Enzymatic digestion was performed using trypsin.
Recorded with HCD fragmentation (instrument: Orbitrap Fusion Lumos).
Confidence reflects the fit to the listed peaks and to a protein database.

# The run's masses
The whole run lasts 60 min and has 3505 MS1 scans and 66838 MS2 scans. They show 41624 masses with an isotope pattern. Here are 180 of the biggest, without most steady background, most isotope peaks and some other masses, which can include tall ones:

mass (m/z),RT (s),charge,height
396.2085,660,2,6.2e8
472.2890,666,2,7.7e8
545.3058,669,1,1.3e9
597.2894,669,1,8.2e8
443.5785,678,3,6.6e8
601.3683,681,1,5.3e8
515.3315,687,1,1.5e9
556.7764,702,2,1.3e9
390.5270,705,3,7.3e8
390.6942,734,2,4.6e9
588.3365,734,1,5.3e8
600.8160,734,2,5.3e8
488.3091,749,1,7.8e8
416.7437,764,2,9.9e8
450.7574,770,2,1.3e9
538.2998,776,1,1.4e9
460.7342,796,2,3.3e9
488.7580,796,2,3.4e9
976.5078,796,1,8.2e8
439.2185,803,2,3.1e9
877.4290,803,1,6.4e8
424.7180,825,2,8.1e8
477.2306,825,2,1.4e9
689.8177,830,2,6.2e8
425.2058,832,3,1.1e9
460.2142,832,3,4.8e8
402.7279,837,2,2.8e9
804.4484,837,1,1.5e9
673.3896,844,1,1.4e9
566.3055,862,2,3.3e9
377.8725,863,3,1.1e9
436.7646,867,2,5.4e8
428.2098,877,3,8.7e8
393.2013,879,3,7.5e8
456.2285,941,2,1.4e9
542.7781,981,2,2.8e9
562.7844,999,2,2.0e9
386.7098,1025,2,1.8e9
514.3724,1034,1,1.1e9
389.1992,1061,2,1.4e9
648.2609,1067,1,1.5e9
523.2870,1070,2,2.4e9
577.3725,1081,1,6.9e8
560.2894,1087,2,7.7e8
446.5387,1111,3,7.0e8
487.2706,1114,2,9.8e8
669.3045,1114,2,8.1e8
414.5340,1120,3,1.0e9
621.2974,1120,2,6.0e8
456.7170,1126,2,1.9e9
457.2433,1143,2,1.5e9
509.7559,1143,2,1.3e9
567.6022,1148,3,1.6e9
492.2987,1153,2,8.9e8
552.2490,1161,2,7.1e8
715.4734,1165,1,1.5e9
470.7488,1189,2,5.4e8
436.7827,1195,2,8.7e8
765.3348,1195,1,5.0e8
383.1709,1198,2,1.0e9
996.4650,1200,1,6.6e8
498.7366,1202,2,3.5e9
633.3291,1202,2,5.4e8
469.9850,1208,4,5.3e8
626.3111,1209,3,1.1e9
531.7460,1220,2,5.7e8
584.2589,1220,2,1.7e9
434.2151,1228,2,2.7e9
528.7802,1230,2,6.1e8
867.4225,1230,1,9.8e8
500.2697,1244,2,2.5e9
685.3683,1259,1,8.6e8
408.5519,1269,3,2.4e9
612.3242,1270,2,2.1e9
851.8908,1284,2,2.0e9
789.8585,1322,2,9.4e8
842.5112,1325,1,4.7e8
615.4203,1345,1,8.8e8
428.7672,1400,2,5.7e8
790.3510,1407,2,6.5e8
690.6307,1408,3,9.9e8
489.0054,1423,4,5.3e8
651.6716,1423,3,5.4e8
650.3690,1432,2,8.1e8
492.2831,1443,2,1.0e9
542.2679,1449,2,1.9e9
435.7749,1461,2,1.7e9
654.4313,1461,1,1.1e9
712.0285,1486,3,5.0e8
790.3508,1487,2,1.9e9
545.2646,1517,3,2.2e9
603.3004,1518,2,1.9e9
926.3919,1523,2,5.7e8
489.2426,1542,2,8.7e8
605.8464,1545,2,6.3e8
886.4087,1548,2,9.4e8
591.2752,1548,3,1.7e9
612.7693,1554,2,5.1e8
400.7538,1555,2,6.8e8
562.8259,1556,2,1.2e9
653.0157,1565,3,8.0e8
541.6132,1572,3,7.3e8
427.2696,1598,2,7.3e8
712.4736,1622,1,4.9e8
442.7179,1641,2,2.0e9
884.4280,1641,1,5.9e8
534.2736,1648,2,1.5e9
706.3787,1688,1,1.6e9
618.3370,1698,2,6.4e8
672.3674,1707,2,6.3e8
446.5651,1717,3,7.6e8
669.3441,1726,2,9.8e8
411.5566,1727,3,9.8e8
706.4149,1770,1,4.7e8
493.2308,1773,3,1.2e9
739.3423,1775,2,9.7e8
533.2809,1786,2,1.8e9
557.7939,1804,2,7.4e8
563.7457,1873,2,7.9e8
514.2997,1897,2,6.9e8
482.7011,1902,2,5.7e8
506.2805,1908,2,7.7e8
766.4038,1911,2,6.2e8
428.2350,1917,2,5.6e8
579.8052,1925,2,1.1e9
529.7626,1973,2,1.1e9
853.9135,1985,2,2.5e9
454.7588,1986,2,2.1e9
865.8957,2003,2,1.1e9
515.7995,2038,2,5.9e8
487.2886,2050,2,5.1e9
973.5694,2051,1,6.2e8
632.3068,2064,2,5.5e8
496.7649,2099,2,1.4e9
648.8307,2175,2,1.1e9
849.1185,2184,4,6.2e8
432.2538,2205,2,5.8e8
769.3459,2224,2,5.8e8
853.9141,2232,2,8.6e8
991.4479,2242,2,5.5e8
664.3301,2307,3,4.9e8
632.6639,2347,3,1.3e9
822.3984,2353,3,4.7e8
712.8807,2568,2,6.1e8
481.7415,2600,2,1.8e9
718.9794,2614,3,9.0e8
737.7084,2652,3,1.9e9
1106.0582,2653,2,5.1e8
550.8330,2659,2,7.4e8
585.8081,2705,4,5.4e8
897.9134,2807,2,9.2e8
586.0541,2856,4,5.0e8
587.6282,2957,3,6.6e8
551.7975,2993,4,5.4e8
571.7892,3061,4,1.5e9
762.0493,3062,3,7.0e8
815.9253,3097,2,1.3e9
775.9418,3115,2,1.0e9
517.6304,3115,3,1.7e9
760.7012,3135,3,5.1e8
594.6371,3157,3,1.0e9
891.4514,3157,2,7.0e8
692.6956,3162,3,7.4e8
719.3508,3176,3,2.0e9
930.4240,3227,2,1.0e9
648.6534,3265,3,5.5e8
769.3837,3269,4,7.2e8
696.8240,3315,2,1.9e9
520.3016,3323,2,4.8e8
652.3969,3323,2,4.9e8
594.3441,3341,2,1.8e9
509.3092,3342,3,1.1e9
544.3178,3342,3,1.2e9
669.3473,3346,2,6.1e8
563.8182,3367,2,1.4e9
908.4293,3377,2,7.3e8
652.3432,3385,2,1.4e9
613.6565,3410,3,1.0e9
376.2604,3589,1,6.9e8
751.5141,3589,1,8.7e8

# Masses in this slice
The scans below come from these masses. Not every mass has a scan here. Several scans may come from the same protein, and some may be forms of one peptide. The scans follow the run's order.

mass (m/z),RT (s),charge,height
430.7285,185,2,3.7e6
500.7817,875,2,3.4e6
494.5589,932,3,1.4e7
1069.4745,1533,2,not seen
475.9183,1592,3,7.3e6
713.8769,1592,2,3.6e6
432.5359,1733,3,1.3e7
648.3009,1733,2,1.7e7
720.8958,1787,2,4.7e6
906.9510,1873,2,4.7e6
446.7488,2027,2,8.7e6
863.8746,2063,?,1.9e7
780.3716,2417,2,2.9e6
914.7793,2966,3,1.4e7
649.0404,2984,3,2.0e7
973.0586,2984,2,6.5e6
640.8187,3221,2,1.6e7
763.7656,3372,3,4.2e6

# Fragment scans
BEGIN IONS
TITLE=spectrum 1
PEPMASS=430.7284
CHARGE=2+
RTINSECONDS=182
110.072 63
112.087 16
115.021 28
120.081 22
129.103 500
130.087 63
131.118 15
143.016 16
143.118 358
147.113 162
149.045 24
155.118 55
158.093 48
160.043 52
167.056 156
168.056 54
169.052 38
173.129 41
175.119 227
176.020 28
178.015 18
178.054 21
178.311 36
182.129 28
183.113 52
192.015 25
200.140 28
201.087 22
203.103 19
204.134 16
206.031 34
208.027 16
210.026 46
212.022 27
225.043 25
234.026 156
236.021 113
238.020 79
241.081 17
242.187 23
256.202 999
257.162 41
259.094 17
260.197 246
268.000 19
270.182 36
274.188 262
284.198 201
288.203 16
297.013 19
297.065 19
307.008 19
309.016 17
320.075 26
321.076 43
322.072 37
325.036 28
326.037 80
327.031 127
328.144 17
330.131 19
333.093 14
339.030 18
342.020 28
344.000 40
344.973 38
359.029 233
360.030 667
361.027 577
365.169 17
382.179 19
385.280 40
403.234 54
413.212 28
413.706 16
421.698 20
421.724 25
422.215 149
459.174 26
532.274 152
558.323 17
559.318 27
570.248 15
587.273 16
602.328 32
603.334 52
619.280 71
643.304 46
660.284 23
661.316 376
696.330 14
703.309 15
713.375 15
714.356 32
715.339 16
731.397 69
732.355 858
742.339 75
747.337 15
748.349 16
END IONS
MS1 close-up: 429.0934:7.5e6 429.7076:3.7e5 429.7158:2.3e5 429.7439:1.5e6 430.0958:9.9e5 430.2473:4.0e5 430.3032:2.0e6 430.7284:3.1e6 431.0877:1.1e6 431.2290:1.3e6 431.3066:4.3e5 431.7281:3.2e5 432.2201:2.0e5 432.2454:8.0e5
Candidates, best first:
* KAEEEVR - 0.99
Peak labels: y1 at 175.119, y2 at 274.188, y3 at 403.234, y4 at 532.274, y5 at 661.316, y6 at 732.355, b2 at 200.140, b5 at 587.273, y1-NH3 at 158.093, y2-NH3 at 257.162, y5-H2O at 643.304, b2-H2O at 182.129, b2-NH3 at 183.113, parent-H2O(2+) at 421.724, parent-NH3(2+) at 422.215, int(AEE) at 330.131, int(AEEE) at 459.174, imm R-NH3 at 112.087

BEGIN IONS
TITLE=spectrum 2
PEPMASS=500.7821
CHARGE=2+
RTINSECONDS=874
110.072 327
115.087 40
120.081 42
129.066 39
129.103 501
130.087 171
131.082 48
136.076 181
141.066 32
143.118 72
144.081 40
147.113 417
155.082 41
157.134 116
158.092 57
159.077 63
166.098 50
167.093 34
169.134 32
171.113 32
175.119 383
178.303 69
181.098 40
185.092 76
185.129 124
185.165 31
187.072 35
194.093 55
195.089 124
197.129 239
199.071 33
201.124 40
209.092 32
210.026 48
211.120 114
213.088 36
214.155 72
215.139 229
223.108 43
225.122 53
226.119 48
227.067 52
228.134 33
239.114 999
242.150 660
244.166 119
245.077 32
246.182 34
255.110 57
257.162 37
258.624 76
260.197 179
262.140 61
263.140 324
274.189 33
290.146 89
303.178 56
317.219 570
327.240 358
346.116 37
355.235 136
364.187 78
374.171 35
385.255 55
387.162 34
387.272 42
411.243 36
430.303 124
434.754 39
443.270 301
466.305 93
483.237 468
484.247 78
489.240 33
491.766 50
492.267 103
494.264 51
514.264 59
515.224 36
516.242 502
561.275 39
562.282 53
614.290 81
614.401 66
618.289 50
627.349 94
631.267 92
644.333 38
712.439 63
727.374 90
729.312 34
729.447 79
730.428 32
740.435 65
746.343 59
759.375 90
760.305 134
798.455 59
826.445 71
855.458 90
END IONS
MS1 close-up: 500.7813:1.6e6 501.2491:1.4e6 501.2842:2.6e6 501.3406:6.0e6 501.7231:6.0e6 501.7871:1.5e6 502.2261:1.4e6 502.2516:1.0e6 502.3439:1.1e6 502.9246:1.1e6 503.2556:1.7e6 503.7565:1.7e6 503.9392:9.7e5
Candidates, best first:
* DRDQVLVR - 0.90
Peak labels: y1 at 175.119, y2 at 274.189, y3 at 387.272, y5 at 614.401, y7(2+) at 443.270, b3 at 387.162, b4 at 515.224, b5 at 614.290, b6 at 727.374, b6(2+) at 364.187, b7 at 826.445, y1-NH3 at 158.092, y2-NH3 at 257.162, y7-NH3(2+) at 434.754, b2-NH3 at 255.110, parent-NH3(2+) at 492.267

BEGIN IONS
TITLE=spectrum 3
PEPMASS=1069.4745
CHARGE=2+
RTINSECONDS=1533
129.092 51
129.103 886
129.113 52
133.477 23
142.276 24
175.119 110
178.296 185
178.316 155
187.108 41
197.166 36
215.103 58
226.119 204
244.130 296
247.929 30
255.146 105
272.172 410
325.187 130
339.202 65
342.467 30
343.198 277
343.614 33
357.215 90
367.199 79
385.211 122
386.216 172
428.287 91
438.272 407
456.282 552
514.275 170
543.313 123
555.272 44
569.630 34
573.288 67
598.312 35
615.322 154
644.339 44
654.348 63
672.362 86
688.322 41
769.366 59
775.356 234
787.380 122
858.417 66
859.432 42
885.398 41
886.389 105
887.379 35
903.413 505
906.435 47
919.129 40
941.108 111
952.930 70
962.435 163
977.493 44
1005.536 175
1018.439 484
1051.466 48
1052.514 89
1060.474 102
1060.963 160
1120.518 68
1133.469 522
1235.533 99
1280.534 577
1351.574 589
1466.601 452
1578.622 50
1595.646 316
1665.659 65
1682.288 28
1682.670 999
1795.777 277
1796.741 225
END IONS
Candidates, best first:
* VDKLSEDAFDDQC(cam)TGANPR - 0.99
Peak labels: y1 at 175.119, y2 at 272.172, y3 at 386.216, y5 at 514.275, y6 at 615.322, y7 at 775.356, y8 at 903.413, y9 at 1018.439, y10 at 1133.469, y11 at 1280.534, y12 at 1351.574, y13 at 1466.601, y14 at 1595.646, y15 at 1682.670, y16 at 1795.777, y17(2+) at 962.435, b2 at 215.103, b3 at 343.198, b4 at 456.282, b5 at 543.313, b6 at 672.362, b7 at 787.380, b8 at 858.417, b10 at 1120.518, b11 at 1235.533, y2-NH3 at 255.146, y8-H2O at 885.398, y8-NH3 at 886.389, y14-NH3 at 1578.622, y15-NH3 at 1665.659, b3-H2O at 325.187, b4-H2O at 438.272, b6-H2O at 654.348, b7-H2O at 769.366, a2 at 187.108, a4 at 428.287, parent-H2O(2+) at 1060.474, parent-NH3(2+) at 1060.963, int(DK) at 244.130, int(DKL) at 357.215, imm R at 129.113

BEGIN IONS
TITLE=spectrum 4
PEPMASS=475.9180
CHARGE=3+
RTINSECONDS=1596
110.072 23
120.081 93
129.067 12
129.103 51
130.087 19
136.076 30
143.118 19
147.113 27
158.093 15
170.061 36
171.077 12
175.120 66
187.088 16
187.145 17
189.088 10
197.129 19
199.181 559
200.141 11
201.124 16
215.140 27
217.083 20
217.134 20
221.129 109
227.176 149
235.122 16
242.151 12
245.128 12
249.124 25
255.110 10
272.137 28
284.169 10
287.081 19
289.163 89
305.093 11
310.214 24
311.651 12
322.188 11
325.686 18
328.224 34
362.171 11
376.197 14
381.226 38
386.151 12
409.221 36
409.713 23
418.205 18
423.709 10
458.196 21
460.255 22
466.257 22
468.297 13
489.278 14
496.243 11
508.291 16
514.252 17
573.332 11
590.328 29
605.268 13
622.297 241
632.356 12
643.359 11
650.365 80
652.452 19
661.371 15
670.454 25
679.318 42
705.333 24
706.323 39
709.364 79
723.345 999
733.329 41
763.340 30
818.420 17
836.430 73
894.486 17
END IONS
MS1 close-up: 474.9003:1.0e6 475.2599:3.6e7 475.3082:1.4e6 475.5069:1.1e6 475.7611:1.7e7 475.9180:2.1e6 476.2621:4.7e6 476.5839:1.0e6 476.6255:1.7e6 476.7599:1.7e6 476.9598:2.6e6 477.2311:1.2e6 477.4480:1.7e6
Candidates, best first:
* TDITTPFPATPHK - 0.90
Peak labels: y1 at 147.113, y2 at 284.169, y3 at 381.226, y6 at 650.365, y6(2+) at 325.686, y8 at 894.486, b2 at 217.083, y1-H2O at 129.103, y1-NH3 at 130.087, y6-H2O at 632.356, b5-H2O at 514.252, a2 at 189.088, imm H at 110.072, imm F at 120.081

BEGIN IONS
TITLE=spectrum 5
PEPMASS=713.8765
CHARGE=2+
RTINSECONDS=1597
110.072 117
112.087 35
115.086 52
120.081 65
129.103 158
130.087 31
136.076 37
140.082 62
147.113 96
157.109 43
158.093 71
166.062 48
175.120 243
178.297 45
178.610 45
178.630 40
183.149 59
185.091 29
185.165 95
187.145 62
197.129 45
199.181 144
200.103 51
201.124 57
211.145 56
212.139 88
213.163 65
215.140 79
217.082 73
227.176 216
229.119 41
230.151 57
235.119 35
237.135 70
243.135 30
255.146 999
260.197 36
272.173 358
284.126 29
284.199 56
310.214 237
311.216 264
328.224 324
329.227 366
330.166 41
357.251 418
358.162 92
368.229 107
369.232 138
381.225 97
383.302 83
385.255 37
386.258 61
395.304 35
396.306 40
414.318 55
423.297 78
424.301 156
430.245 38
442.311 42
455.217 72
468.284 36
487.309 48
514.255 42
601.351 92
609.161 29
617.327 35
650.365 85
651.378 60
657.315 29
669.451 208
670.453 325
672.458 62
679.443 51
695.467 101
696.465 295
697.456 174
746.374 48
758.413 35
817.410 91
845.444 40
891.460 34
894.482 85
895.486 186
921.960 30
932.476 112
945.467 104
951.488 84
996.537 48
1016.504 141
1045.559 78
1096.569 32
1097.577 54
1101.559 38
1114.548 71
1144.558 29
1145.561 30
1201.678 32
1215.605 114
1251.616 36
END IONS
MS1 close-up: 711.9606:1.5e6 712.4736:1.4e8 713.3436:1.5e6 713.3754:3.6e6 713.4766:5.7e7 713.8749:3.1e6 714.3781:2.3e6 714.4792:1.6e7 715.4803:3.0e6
Candidates, best first:
* TDITTPFPATPHK picked at isotope +1 - 0.40
* another sequence or form - 0.60
Peak labels: y1 at 147.113, y3 at 381.225, y6 at 650.365, y8 at 894.482, y10 at 1096.569, b2 at 217.082, b3 at 330.166, y1-H2O at 129.103, y1-NH3 at 130.087, b5-H2O at 514.255, imm H at 110.072, imm F at 120.081, y8 isotope at 895.486, y10 isotope at 1097.577

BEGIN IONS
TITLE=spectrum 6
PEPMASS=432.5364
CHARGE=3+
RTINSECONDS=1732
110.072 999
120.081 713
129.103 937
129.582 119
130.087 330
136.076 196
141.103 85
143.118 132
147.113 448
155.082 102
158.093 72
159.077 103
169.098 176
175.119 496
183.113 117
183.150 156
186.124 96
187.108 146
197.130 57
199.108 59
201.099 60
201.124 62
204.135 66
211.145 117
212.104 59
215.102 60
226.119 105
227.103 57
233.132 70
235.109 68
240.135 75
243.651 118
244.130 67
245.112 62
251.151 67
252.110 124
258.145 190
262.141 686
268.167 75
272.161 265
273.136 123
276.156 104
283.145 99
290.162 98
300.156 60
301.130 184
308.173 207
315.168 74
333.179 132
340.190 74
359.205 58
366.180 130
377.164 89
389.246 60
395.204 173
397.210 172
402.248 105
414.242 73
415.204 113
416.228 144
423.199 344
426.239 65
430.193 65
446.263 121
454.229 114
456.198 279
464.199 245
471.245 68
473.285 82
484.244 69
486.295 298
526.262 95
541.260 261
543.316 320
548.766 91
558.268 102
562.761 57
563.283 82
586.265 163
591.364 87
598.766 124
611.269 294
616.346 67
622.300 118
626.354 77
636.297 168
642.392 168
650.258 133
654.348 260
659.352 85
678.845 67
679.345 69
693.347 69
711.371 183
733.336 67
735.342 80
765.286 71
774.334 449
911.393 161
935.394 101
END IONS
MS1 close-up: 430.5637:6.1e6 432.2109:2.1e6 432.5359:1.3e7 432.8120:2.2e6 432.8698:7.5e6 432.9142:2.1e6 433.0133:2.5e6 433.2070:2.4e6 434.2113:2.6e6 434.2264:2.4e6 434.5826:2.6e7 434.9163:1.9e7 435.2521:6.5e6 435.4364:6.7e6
Candidates, best first:
* VDGLHYFSDDK - 0.99
Peak labels: y1 at 147.113, y2 at 262.141, y3 at 377.164, y4 at 464.199, y5 at 611.269, y6 at 774.334, y7 at 911.393, y7(2+) at 456.198, y10(2+) at 598.766, b2 at 215.102, y1-H2O at 129.103, y1-NH3 at 130.087, y2-NH3 at 245.112, a2 at 187.108, a3 at 244.130, int(GLH) at 308.173, int(DGLH) at 423.199, imm H at 110.072, imm F at 120.081, imm Y at 136.076

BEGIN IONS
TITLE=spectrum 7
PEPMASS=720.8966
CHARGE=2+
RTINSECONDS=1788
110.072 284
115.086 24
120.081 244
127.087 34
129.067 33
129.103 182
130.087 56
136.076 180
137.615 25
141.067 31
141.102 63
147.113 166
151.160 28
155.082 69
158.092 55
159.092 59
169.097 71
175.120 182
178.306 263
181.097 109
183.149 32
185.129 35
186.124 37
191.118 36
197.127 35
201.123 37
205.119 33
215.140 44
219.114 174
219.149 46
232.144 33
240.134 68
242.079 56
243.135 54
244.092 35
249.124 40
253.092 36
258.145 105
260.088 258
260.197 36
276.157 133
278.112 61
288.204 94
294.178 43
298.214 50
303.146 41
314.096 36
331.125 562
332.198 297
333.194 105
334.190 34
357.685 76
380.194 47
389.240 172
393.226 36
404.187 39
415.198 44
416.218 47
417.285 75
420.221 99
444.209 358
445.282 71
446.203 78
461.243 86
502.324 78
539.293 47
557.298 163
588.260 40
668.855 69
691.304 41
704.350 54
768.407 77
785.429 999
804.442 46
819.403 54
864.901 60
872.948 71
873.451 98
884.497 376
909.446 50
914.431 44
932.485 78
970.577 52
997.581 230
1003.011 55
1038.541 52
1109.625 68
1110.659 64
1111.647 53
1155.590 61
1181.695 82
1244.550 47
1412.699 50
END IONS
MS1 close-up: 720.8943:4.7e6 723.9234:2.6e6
Candidates, best first:
* (cam)-SDALLVPQQGVTR - 0.45
* SD(cam)ALLVPQQGVTR - 0.30
* another sequence or form - 0.25
The peaks do not settle the modification site.
Peak labels, taking the likeliest candidate: y1 at 175.120, y7 at 785.429, y8 at 884.497, y9 at 997.581, y10 at 1110.659, y11 at 1181.695, b2 at 260.088, b3 at 331.125, b4 at 444.209, b5 at 557.298, y1-NH3 at 158.092, y7-NH3 at 768.407, b2-H2O at 242.079, a4 at 416.218, int(GVT-H2O) at 240.134, int(GVT) at 258.145, int(ALL) at 298.214

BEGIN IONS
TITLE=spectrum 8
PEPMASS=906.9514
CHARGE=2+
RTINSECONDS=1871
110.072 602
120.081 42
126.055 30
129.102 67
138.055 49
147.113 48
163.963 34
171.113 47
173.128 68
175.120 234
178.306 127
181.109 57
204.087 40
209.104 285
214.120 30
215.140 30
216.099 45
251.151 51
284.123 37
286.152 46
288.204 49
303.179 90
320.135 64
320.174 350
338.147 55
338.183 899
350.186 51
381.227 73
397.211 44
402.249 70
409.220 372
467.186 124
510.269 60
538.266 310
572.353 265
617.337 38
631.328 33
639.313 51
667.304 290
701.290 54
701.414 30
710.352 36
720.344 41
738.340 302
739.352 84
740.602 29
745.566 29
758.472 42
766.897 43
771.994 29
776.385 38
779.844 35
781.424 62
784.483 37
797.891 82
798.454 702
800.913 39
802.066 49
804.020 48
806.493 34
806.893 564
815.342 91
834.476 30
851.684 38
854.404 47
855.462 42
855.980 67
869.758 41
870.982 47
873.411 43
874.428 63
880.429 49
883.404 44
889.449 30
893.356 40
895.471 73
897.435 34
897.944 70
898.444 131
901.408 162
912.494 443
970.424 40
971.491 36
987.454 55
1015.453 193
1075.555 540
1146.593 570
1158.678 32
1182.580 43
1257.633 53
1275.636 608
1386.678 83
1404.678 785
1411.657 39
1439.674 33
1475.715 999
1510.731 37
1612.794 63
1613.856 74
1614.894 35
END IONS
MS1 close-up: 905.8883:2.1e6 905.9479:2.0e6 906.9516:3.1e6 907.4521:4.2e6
Candidates, best first: no peptide assigned

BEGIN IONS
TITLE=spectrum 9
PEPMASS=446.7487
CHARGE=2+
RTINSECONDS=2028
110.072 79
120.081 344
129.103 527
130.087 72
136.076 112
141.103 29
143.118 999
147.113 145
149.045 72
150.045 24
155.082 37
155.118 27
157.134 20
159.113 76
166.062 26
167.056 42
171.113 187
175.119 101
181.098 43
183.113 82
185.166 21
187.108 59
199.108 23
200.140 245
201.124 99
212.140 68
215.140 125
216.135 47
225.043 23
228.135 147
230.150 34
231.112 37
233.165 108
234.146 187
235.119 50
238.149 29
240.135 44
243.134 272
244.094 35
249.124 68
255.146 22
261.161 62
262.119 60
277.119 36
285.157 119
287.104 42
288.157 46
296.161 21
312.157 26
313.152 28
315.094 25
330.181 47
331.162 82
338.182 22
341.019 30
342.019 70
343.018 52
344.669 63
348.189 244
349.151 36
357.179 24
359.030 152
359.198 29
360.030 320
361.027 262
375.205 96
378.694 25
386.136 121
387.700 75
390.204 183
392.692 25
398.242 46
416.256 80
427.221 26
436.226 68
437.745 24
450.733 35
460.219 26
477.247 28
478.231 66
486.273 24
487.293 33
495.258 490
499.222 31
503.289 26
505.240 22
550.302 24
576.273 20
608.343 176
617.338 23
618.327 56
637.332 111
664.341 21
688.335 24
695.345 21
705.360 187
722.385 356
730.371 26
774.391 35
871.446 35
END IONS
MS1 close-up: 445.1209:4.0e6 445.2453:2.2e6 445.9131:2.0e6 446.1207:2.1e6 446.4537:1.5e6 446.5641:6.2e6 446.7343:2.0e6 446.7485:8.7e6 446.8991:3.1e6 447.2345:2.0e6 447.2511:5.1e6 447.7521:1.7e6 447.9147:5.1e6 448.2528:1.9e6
Candidates, best first:
* GLNIFNSK - 0.99
Peak labels: y1 at 147.113, y2 at 234.146, y3 at 348.189, y4 at 495.258, y5 at 608.343, y6 at 722.385, b2 at 171.113, b3 at 285.157, b4 at 398.242, y1-H2O at 129.103, y1-NH3 at 130.087, y2-H2O at 216.135, y3-H2O at 330.181, y3-NH3 at 331.162, y4-H2O at 477.247, y4-NH3 at 478.231, y5-NH3(2+) at 296.161, y6-NH3 at 705.360, a2 at 143.118, parent-H2O(2+) at 437.745, int(LN-CO) at 200.140, int(LN) at 228.135, int(IF-CO) at 233.165, int(IF) at 261.161, int(FN) at 262.119, int(FNS) at 349.151, int(NIF) at 375.205, imm F at 120.081

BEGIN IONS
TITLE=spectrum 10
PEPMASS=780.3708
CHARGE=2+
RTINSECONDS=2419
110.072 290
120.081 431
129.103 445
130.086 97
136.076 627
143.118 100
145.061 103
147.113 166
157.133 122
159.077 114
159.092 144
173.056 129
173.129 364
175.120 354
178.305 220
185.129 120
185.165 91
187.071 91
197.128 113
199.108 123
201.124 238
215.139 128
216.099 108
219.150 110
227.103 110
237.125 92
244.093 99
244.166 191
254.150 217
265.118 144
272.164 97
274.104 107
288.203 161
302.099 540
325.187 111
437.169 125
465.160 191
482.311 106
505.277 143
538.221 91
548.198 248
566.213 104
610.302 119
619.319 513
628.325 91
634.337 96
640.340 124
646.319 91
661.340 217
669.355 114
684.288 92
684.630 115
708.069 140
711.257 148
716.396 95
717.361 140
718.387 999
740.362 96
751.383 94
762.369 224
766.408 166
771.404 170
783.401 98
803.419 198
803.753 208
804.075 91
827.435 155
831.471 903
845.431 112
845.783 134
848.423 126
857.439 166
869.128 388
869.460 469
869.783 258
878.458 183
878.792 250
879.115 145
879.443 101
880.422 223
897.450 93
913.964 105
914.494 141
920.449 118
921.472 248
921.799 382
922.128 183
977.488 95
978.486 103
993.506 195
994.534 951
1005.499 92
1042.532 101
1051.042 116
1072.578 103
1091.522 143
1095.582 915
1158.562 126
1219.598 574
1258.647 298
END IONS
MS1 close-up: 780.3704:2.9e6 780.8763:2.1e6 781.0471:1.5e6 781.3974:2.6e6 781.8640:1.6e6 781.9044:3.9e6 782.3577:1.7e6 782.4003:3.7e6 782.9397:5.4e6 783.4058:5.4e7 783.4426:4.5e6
Candidates, best first:
* N(deam)GEYTYIVNTTAGR - 0.98
Peak labels: y1 at 175.120, y5 at 505.277, y6 at 619.319, y7 at 718.387, y8 at 831.471, y9 at 994.534, y10 at 1095.582, y11 at 1258.647, b2 at 173.056, b3 at 302.099, b4 at 465.160, b5 at 566.213, b5-H2O at 548.198, a2 at 145.061, a3 at 274.104, a4 at 437.169, imm Y at 136.076

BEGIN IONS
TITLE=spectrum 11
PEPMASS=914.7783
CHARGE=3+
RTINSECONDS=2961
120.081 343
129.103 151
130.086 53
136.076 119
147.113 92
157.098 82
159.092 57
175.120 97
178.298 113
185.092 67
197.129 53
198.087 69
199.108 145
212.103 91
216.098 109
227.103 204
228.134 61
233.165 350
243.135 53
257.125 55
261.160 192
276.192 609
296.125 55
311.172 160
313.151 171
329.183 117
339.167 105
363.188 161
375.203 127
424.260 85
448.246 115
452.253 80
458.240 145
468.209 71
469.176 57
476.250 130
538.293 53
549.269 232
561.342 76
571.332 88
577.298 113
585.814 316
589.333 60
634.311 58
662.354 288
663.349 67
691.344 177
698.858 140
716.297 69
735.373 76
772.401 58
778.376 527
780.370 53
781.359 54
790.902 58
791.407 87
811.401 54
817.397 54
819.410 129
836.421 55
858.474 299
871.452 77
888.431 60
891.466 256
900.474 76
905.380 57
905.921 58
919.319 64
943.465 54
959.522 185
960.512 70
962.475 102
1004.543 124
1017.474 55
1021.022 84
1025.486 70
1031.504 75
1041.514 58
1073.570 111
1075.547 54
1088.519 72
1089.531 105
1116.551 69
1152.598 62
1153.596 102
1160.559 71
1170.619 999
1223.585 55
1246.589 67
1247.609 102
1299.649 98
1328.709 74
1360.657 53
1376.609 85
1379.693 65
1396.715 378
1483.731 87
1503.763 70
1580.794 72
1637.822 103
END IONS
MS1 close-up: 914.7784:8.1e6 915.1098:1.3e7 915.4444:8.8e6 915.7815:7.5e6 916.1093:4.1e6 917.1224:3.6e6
Candidates, best first:
* FLNTLYTMGPSPE(cam)PNM(ox)TILWSEK - 0.25
* FLNTLYTM(cam)GPSPEPNM(ox)TILWSEK - 0.10
* another sequence or form - 0.65
The peaks do not settle the modification site.
Peak labels, taking the likeliest candidate: y1 at 147.113, y3 at 363.188, y4 at 549.269, y5 at 662.354, b2 at 261.160, b3 at 375.203, b4 at 476.250, b5 at 589.333, b9 at 1041.514, y1-H2O at 129.103, y1-NH3 at 130.086, y7-H2O at 858.474, y8-CH4SO at 959.522, y9-CH4SO at 1073.570, y10-CH4SO at 1170.619, y14-CH4SO at 1637.822, b4-H2O at 458.240, b5-H2O at 571.332, b6-NH3 at 735.373, b7-NH3 at 836.421, a2 at 233.165, a5 at 561.342, int(LNT-H2O) at 311.172, int(LNT) at 329.183, int(GPSP) at 339.167, int(PSPE(cam)) at 468.209, imm F at 120.081, imm Y at 136.076, imm W at 159.092

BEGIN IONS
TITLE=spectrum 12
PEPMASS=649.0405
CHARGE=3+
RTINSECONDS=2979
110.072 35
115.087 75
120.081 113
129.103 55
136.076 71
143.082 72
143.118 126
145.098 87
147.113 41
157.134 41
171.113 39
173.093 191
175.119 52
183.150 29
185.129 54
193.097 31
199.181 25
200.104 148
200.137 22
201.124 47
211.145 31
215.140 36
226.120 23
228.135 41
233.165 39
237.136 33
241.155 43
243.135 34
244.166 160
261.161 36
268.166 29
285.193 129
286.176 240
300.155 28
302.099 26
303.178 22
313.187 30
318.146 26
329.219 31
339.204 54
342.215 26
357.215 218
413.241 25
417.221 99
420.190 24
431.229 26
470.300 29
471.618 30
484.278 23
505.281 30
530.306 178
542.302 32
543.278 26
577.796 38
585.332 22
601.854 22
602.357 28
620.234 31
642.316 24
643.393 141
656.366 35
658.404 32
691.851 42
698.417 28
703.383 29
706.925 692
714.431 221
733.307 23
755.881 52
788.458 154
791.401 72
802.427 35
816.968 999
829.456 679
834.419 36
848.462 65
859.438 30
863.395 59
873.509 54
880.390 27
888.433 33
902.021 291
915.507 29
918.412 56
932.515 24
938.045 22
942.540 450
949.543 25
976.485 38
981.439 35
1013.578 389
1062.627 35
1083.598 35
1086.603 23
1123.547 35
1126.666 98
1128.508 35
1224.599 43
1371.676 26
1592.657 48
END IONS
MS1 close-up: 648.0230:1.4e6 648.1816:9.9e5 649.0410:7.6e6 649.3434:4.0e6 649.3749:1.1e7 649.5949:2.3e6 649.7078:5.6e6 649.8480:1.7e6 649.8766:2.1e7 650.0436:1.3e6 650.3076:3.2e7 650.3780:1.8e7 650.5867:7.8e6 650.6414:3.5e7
Candidates, best first:
* AAGIGYPLVVRPSYVLGGR - 0.99
Peak labels: y1 at 175.119, y8 at 848.462, y11(2+) at 601.854, y12(2+) at 658.404, y13(2+) at 706.925, y14(2+) at 788.458, y15(2+) at 816.968, y16(2+) at 873.509, y17(2+) at 902.021, b2 at 143.082, b3 at 200.104, b4 at 313.187, y10-NH3 at 1086.603, y13-NH3(2+) at 698.417, a2 at 115.087, a4 at 285.193, int(GIG) at 228.135, int(GYP) at 318.146, int(IGYP) at 431.229, imm Y at 136.076, y11(2+) isotope at 602.357
Likely also present: TALAIDAIINQR, 2+, precursor 649.88. Ions: b2 at 173.093, b3 at 286.176, y2 at 303.178, b4 at 357.215, y3 at 417.221, b5 at 470.300, y4 at 530.306, y5 at 643.393, b7 at 656.366, y6 at 714.431, y7 at 829.456, y8 at 942.540, y9 at 1013.578, y10 at 1126.666

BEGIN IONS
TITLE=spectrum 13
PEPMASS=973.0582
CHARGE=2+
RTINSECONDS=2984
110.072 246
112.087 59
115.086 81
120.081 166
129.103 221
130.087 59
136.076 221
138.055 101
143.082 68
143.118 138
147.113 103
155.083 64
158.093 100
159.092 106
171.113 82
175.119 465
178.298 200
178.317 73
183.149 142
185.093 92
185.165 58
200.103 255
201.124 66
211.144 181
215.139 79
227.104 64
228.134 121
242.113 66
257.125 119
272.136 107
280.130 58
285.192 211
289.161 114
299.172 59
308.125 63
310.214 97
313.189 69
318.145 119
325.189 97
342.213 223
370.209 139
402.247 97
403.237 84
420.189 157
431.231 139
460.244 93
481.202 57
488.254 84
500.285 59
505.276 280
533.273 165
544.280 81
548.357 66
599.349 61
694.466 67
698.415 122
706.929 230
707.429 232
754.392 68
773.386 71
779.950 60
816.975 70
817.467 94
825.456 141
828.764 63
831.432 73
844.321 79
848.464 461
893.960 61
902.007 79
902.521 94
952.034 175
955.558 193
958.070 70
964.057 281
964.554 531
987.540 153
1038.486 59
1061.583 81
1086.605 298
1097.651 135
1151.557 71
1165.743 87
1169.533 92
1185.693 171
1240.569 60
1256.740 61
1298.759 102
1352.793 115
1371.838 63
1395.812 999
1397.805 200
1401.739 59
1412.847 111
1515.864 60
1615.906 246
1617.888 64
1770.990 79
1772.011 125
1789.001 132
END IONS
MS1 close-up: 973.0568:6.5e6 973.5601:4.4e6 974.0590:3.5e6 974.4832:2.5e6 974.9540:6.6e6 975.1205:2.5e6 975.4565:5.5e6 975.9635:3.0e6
Same neutral mass as scan 12, in a different charge state and at about the same time. The peaks in common include scan 12's b2, b3, b4, y1, y8, y13(2+), y15(2+) and y17(2+).
Candidates, best first:
* AAGIGYPLVVRPSYVLGGR - 0.99
Peak labels: y1 at 175.119, y3 at 289.161, y4 at 402.247, y8 at 848.464, y13 at 1412.847, y13(2+) at 706.929, y15(2+) at 816.975, y17(2+) at 902.007, b2 at 143.082, b3 at 200.103, b4 at 313.189, b5 at 370.209, b6 at 533.273, b11 at 1097.651, b18 at 1770.990, y1-NH3 at 158.093, y3-NH3 at 272.136, y8-NH3 at 831.432, y9-NH3 at 987.540, y10-NH3 at 1086.605, y11-NH3 at 1185.693, y12-NH3 at 1298.759, y13-NH3 at 1395.812, y13-NH3(2+) at 698.415, y14-NH3(2+) at 779.950, y15-NH3 at 1615.906, a2 at 115.086, a4 at 285.192, a5 at 342.213, a6 at 505.276, parent-H2O(2+) at 964.057, parent-NH3(2+) at 964.554, int(GI-CO) at 143.118, int(GI) at 171.113, int(PL-CO) at 183.149, int(PS) at 185.093, int(PL) at 211.144, int(GIG) at 228.134, int(AGIG) at 299.172, int(PLV) at 310.214, int(GYP) at 318.145, int(IGYP) at 431.231, imm R-NH3 at 112.087, imm Y at 136.076, y13(2+) isotope at 707.429

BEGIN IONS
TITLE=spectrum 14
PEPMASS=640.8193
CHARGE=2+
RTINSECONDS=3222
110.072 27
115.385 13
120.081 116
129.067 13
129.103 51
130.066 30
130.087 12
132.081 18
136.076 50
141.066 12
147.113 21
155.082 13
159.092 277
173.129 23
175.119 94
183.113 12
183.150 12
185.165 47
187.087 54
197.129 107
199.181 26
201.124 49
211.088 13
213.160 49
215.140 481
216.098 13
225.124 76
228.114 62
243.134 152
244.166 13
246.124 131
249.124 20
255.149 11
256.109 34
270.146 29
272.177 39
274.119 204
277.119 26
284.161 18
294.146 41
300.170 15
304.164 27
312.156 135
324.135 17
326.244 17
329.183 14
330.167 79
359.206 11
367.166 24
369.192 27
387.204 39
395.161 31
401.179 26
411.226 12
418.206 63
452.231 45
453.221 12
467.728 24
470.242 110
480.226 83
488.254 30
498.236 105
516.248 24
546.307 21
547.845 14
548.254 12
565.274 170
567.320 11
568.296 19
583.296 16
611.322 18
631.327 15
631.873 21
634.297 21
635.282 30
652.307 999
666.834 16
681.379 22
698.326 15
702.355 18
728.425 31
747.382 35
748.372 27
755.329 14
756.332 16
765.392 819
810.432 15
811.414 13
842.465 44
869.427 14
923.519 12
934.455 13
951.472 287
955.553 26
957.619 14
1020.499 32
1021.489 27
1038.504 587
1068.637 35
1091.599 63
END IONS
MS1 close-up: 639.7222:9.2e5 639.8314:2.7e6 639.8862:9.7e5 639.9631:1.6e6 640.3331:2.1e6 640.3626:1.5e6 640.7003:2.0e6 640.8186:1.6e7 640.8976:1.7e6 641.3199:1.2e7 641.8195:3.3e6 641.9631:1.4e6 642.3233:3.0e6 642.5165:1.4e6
Candidates, best first:
* ELSWLSFNER - 0.99
Peak labels: y1 at 175.119, y2 at 304.164, y3 at 418.206, y4 at 565.274, y5 at 652.307, y6 at 765.392, y7 at 951.472, y8 at 1038.504, b2 at 243.134, b3 at 330.167, b4 at 516.248, y3-NH3 at 401.179, y4-NH3 at 548.254, y5-H2O at 634.297, y5-NH3 at 635.282, y6-H2O at 747.382, y6-NH3 at 748.372, y7-NH3(2+) at 467.728, y8-H2O at 1020.499, b2-H2O at 225.124, b3-H2O at 312.156, b4-H2O at 498.236, b5-H2O at 611.322, a2 at 215.140, a4 at 488.254, int(LS-CO) at 173.129, int(LS-H2O) at 183.113, int(LS) at 201.124, int(SW-CO) at 246.124, int(SW-H2O) at 256.109, int(WL-CO) at 272.177, int(SW) at 274.119, int(WL) at 300.170, int(LSW-H2O) at 369.192, int(LSW) at 387.204, imm F at 120.081, imm W at 159.092

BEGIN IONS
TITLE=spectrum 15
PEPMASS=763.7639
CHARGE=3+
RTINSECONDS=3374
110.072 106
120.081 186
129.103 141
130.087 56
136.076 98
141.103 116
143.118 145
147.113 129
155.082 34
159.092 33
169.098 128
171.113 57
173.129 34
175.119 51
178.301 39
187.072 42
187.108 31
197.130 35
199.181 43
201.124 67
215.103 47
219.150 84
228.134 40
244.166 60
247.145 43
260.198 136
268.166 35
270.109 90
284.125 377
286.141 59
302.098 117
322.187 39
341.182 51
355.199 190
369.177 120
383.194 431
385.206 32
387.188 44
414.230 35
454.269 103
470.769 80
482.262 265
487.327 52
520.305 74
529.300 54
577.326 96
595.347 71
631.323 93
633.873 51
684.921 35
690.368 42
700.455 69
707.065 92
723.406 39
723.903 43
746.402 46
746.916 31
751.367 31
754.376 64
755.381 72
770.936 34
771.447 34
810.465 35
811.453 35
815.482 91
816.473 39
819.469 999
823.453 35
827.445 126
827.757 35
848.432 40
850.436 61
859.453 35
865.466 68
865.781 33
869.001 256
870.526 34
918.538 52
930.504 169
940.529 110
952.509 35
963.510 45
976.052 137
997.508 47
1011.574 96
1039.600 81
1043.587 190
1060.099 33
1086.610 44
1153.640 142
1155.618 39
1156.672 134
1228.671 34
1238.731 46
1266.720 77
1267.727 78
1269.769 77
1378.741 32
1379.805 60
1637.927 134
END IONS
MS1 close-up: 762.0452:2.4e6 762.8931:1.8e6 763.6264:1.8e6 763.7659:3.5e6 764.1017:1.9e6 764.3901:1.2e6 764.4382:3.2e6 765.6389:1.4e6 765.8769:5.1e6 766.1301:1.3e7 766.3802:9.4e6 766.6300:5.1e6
Candidates, best first:
* GLPADVVPGDVLLLDDGRVQLK - 0.99
Peak labels: y1 at 147.113, y2 at 260.198, y4 at 487.327, y4(2+) at 244.166, y6 at 700.455, y7 at 815.482, y8 at 930.504, y9 at 1043.587, y10 at 1156.672, y11 at 1269.769, y12(2+) at 684.921, y14(2+) at 770.936, y15 at 1637.927, y15(2+) at 819.469, y16(2+) at 869.001, y17(2+) at 918.538, y18(2+) at 976.052, y19(2+) at 1011.574, y20(2+) at 1060.099, y20(3+) at 707.065, b2 at 171.113, b3 at 268.166, y1-H2O at 129.103, y1-NH3 at 130.087, y15-H2O(2+) at 810.465, a2 at 143.118, int(PGD) at 270.109, int(PAD) at 284.125, int(ADV) at 286.141, int(VPGD) at 369.177, int(PADV) at 383.194, int(PADVV) at 482.262, int(PGDVLL) at 595.347

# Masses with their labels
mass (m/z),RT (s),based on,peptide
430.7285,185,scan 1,KAEEEVR
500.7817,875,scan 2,DRDQVLVR
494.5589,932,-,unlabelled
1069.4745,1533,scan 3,VDKLSEDAFDDQC(cam)TGANPR
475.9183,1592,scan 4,TDITTPFPATPHK
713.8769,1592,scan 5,TDITTPFPATPHK picked at isotope +1 (only a guess)
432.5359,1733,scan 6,VDGLHYFSDDK
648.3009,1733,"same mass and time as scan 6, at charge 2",VDGLHYFSDDK
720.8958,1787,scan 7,(cam)-SDALLVPQQGVTR (only a guess)
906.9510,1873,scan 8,unlabelled
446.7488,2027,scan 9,GLNIFNSK
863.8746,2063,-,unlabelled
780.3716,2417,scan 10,N(deam)GEYTYIVNTTAGR
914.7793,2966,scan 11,FLNTLYTMGPSPE(cam)PNM(ox)TILWSEK (only a guess)
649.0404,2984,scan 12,AAGIGYPLVVRPSYVLGGR
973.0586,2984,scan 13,AAGIGYPLVVRPSYVLGGR
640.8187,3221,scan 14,ELSWLSFNER
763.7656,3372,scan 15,GLPADVVPGDVLLLDDGRVQLK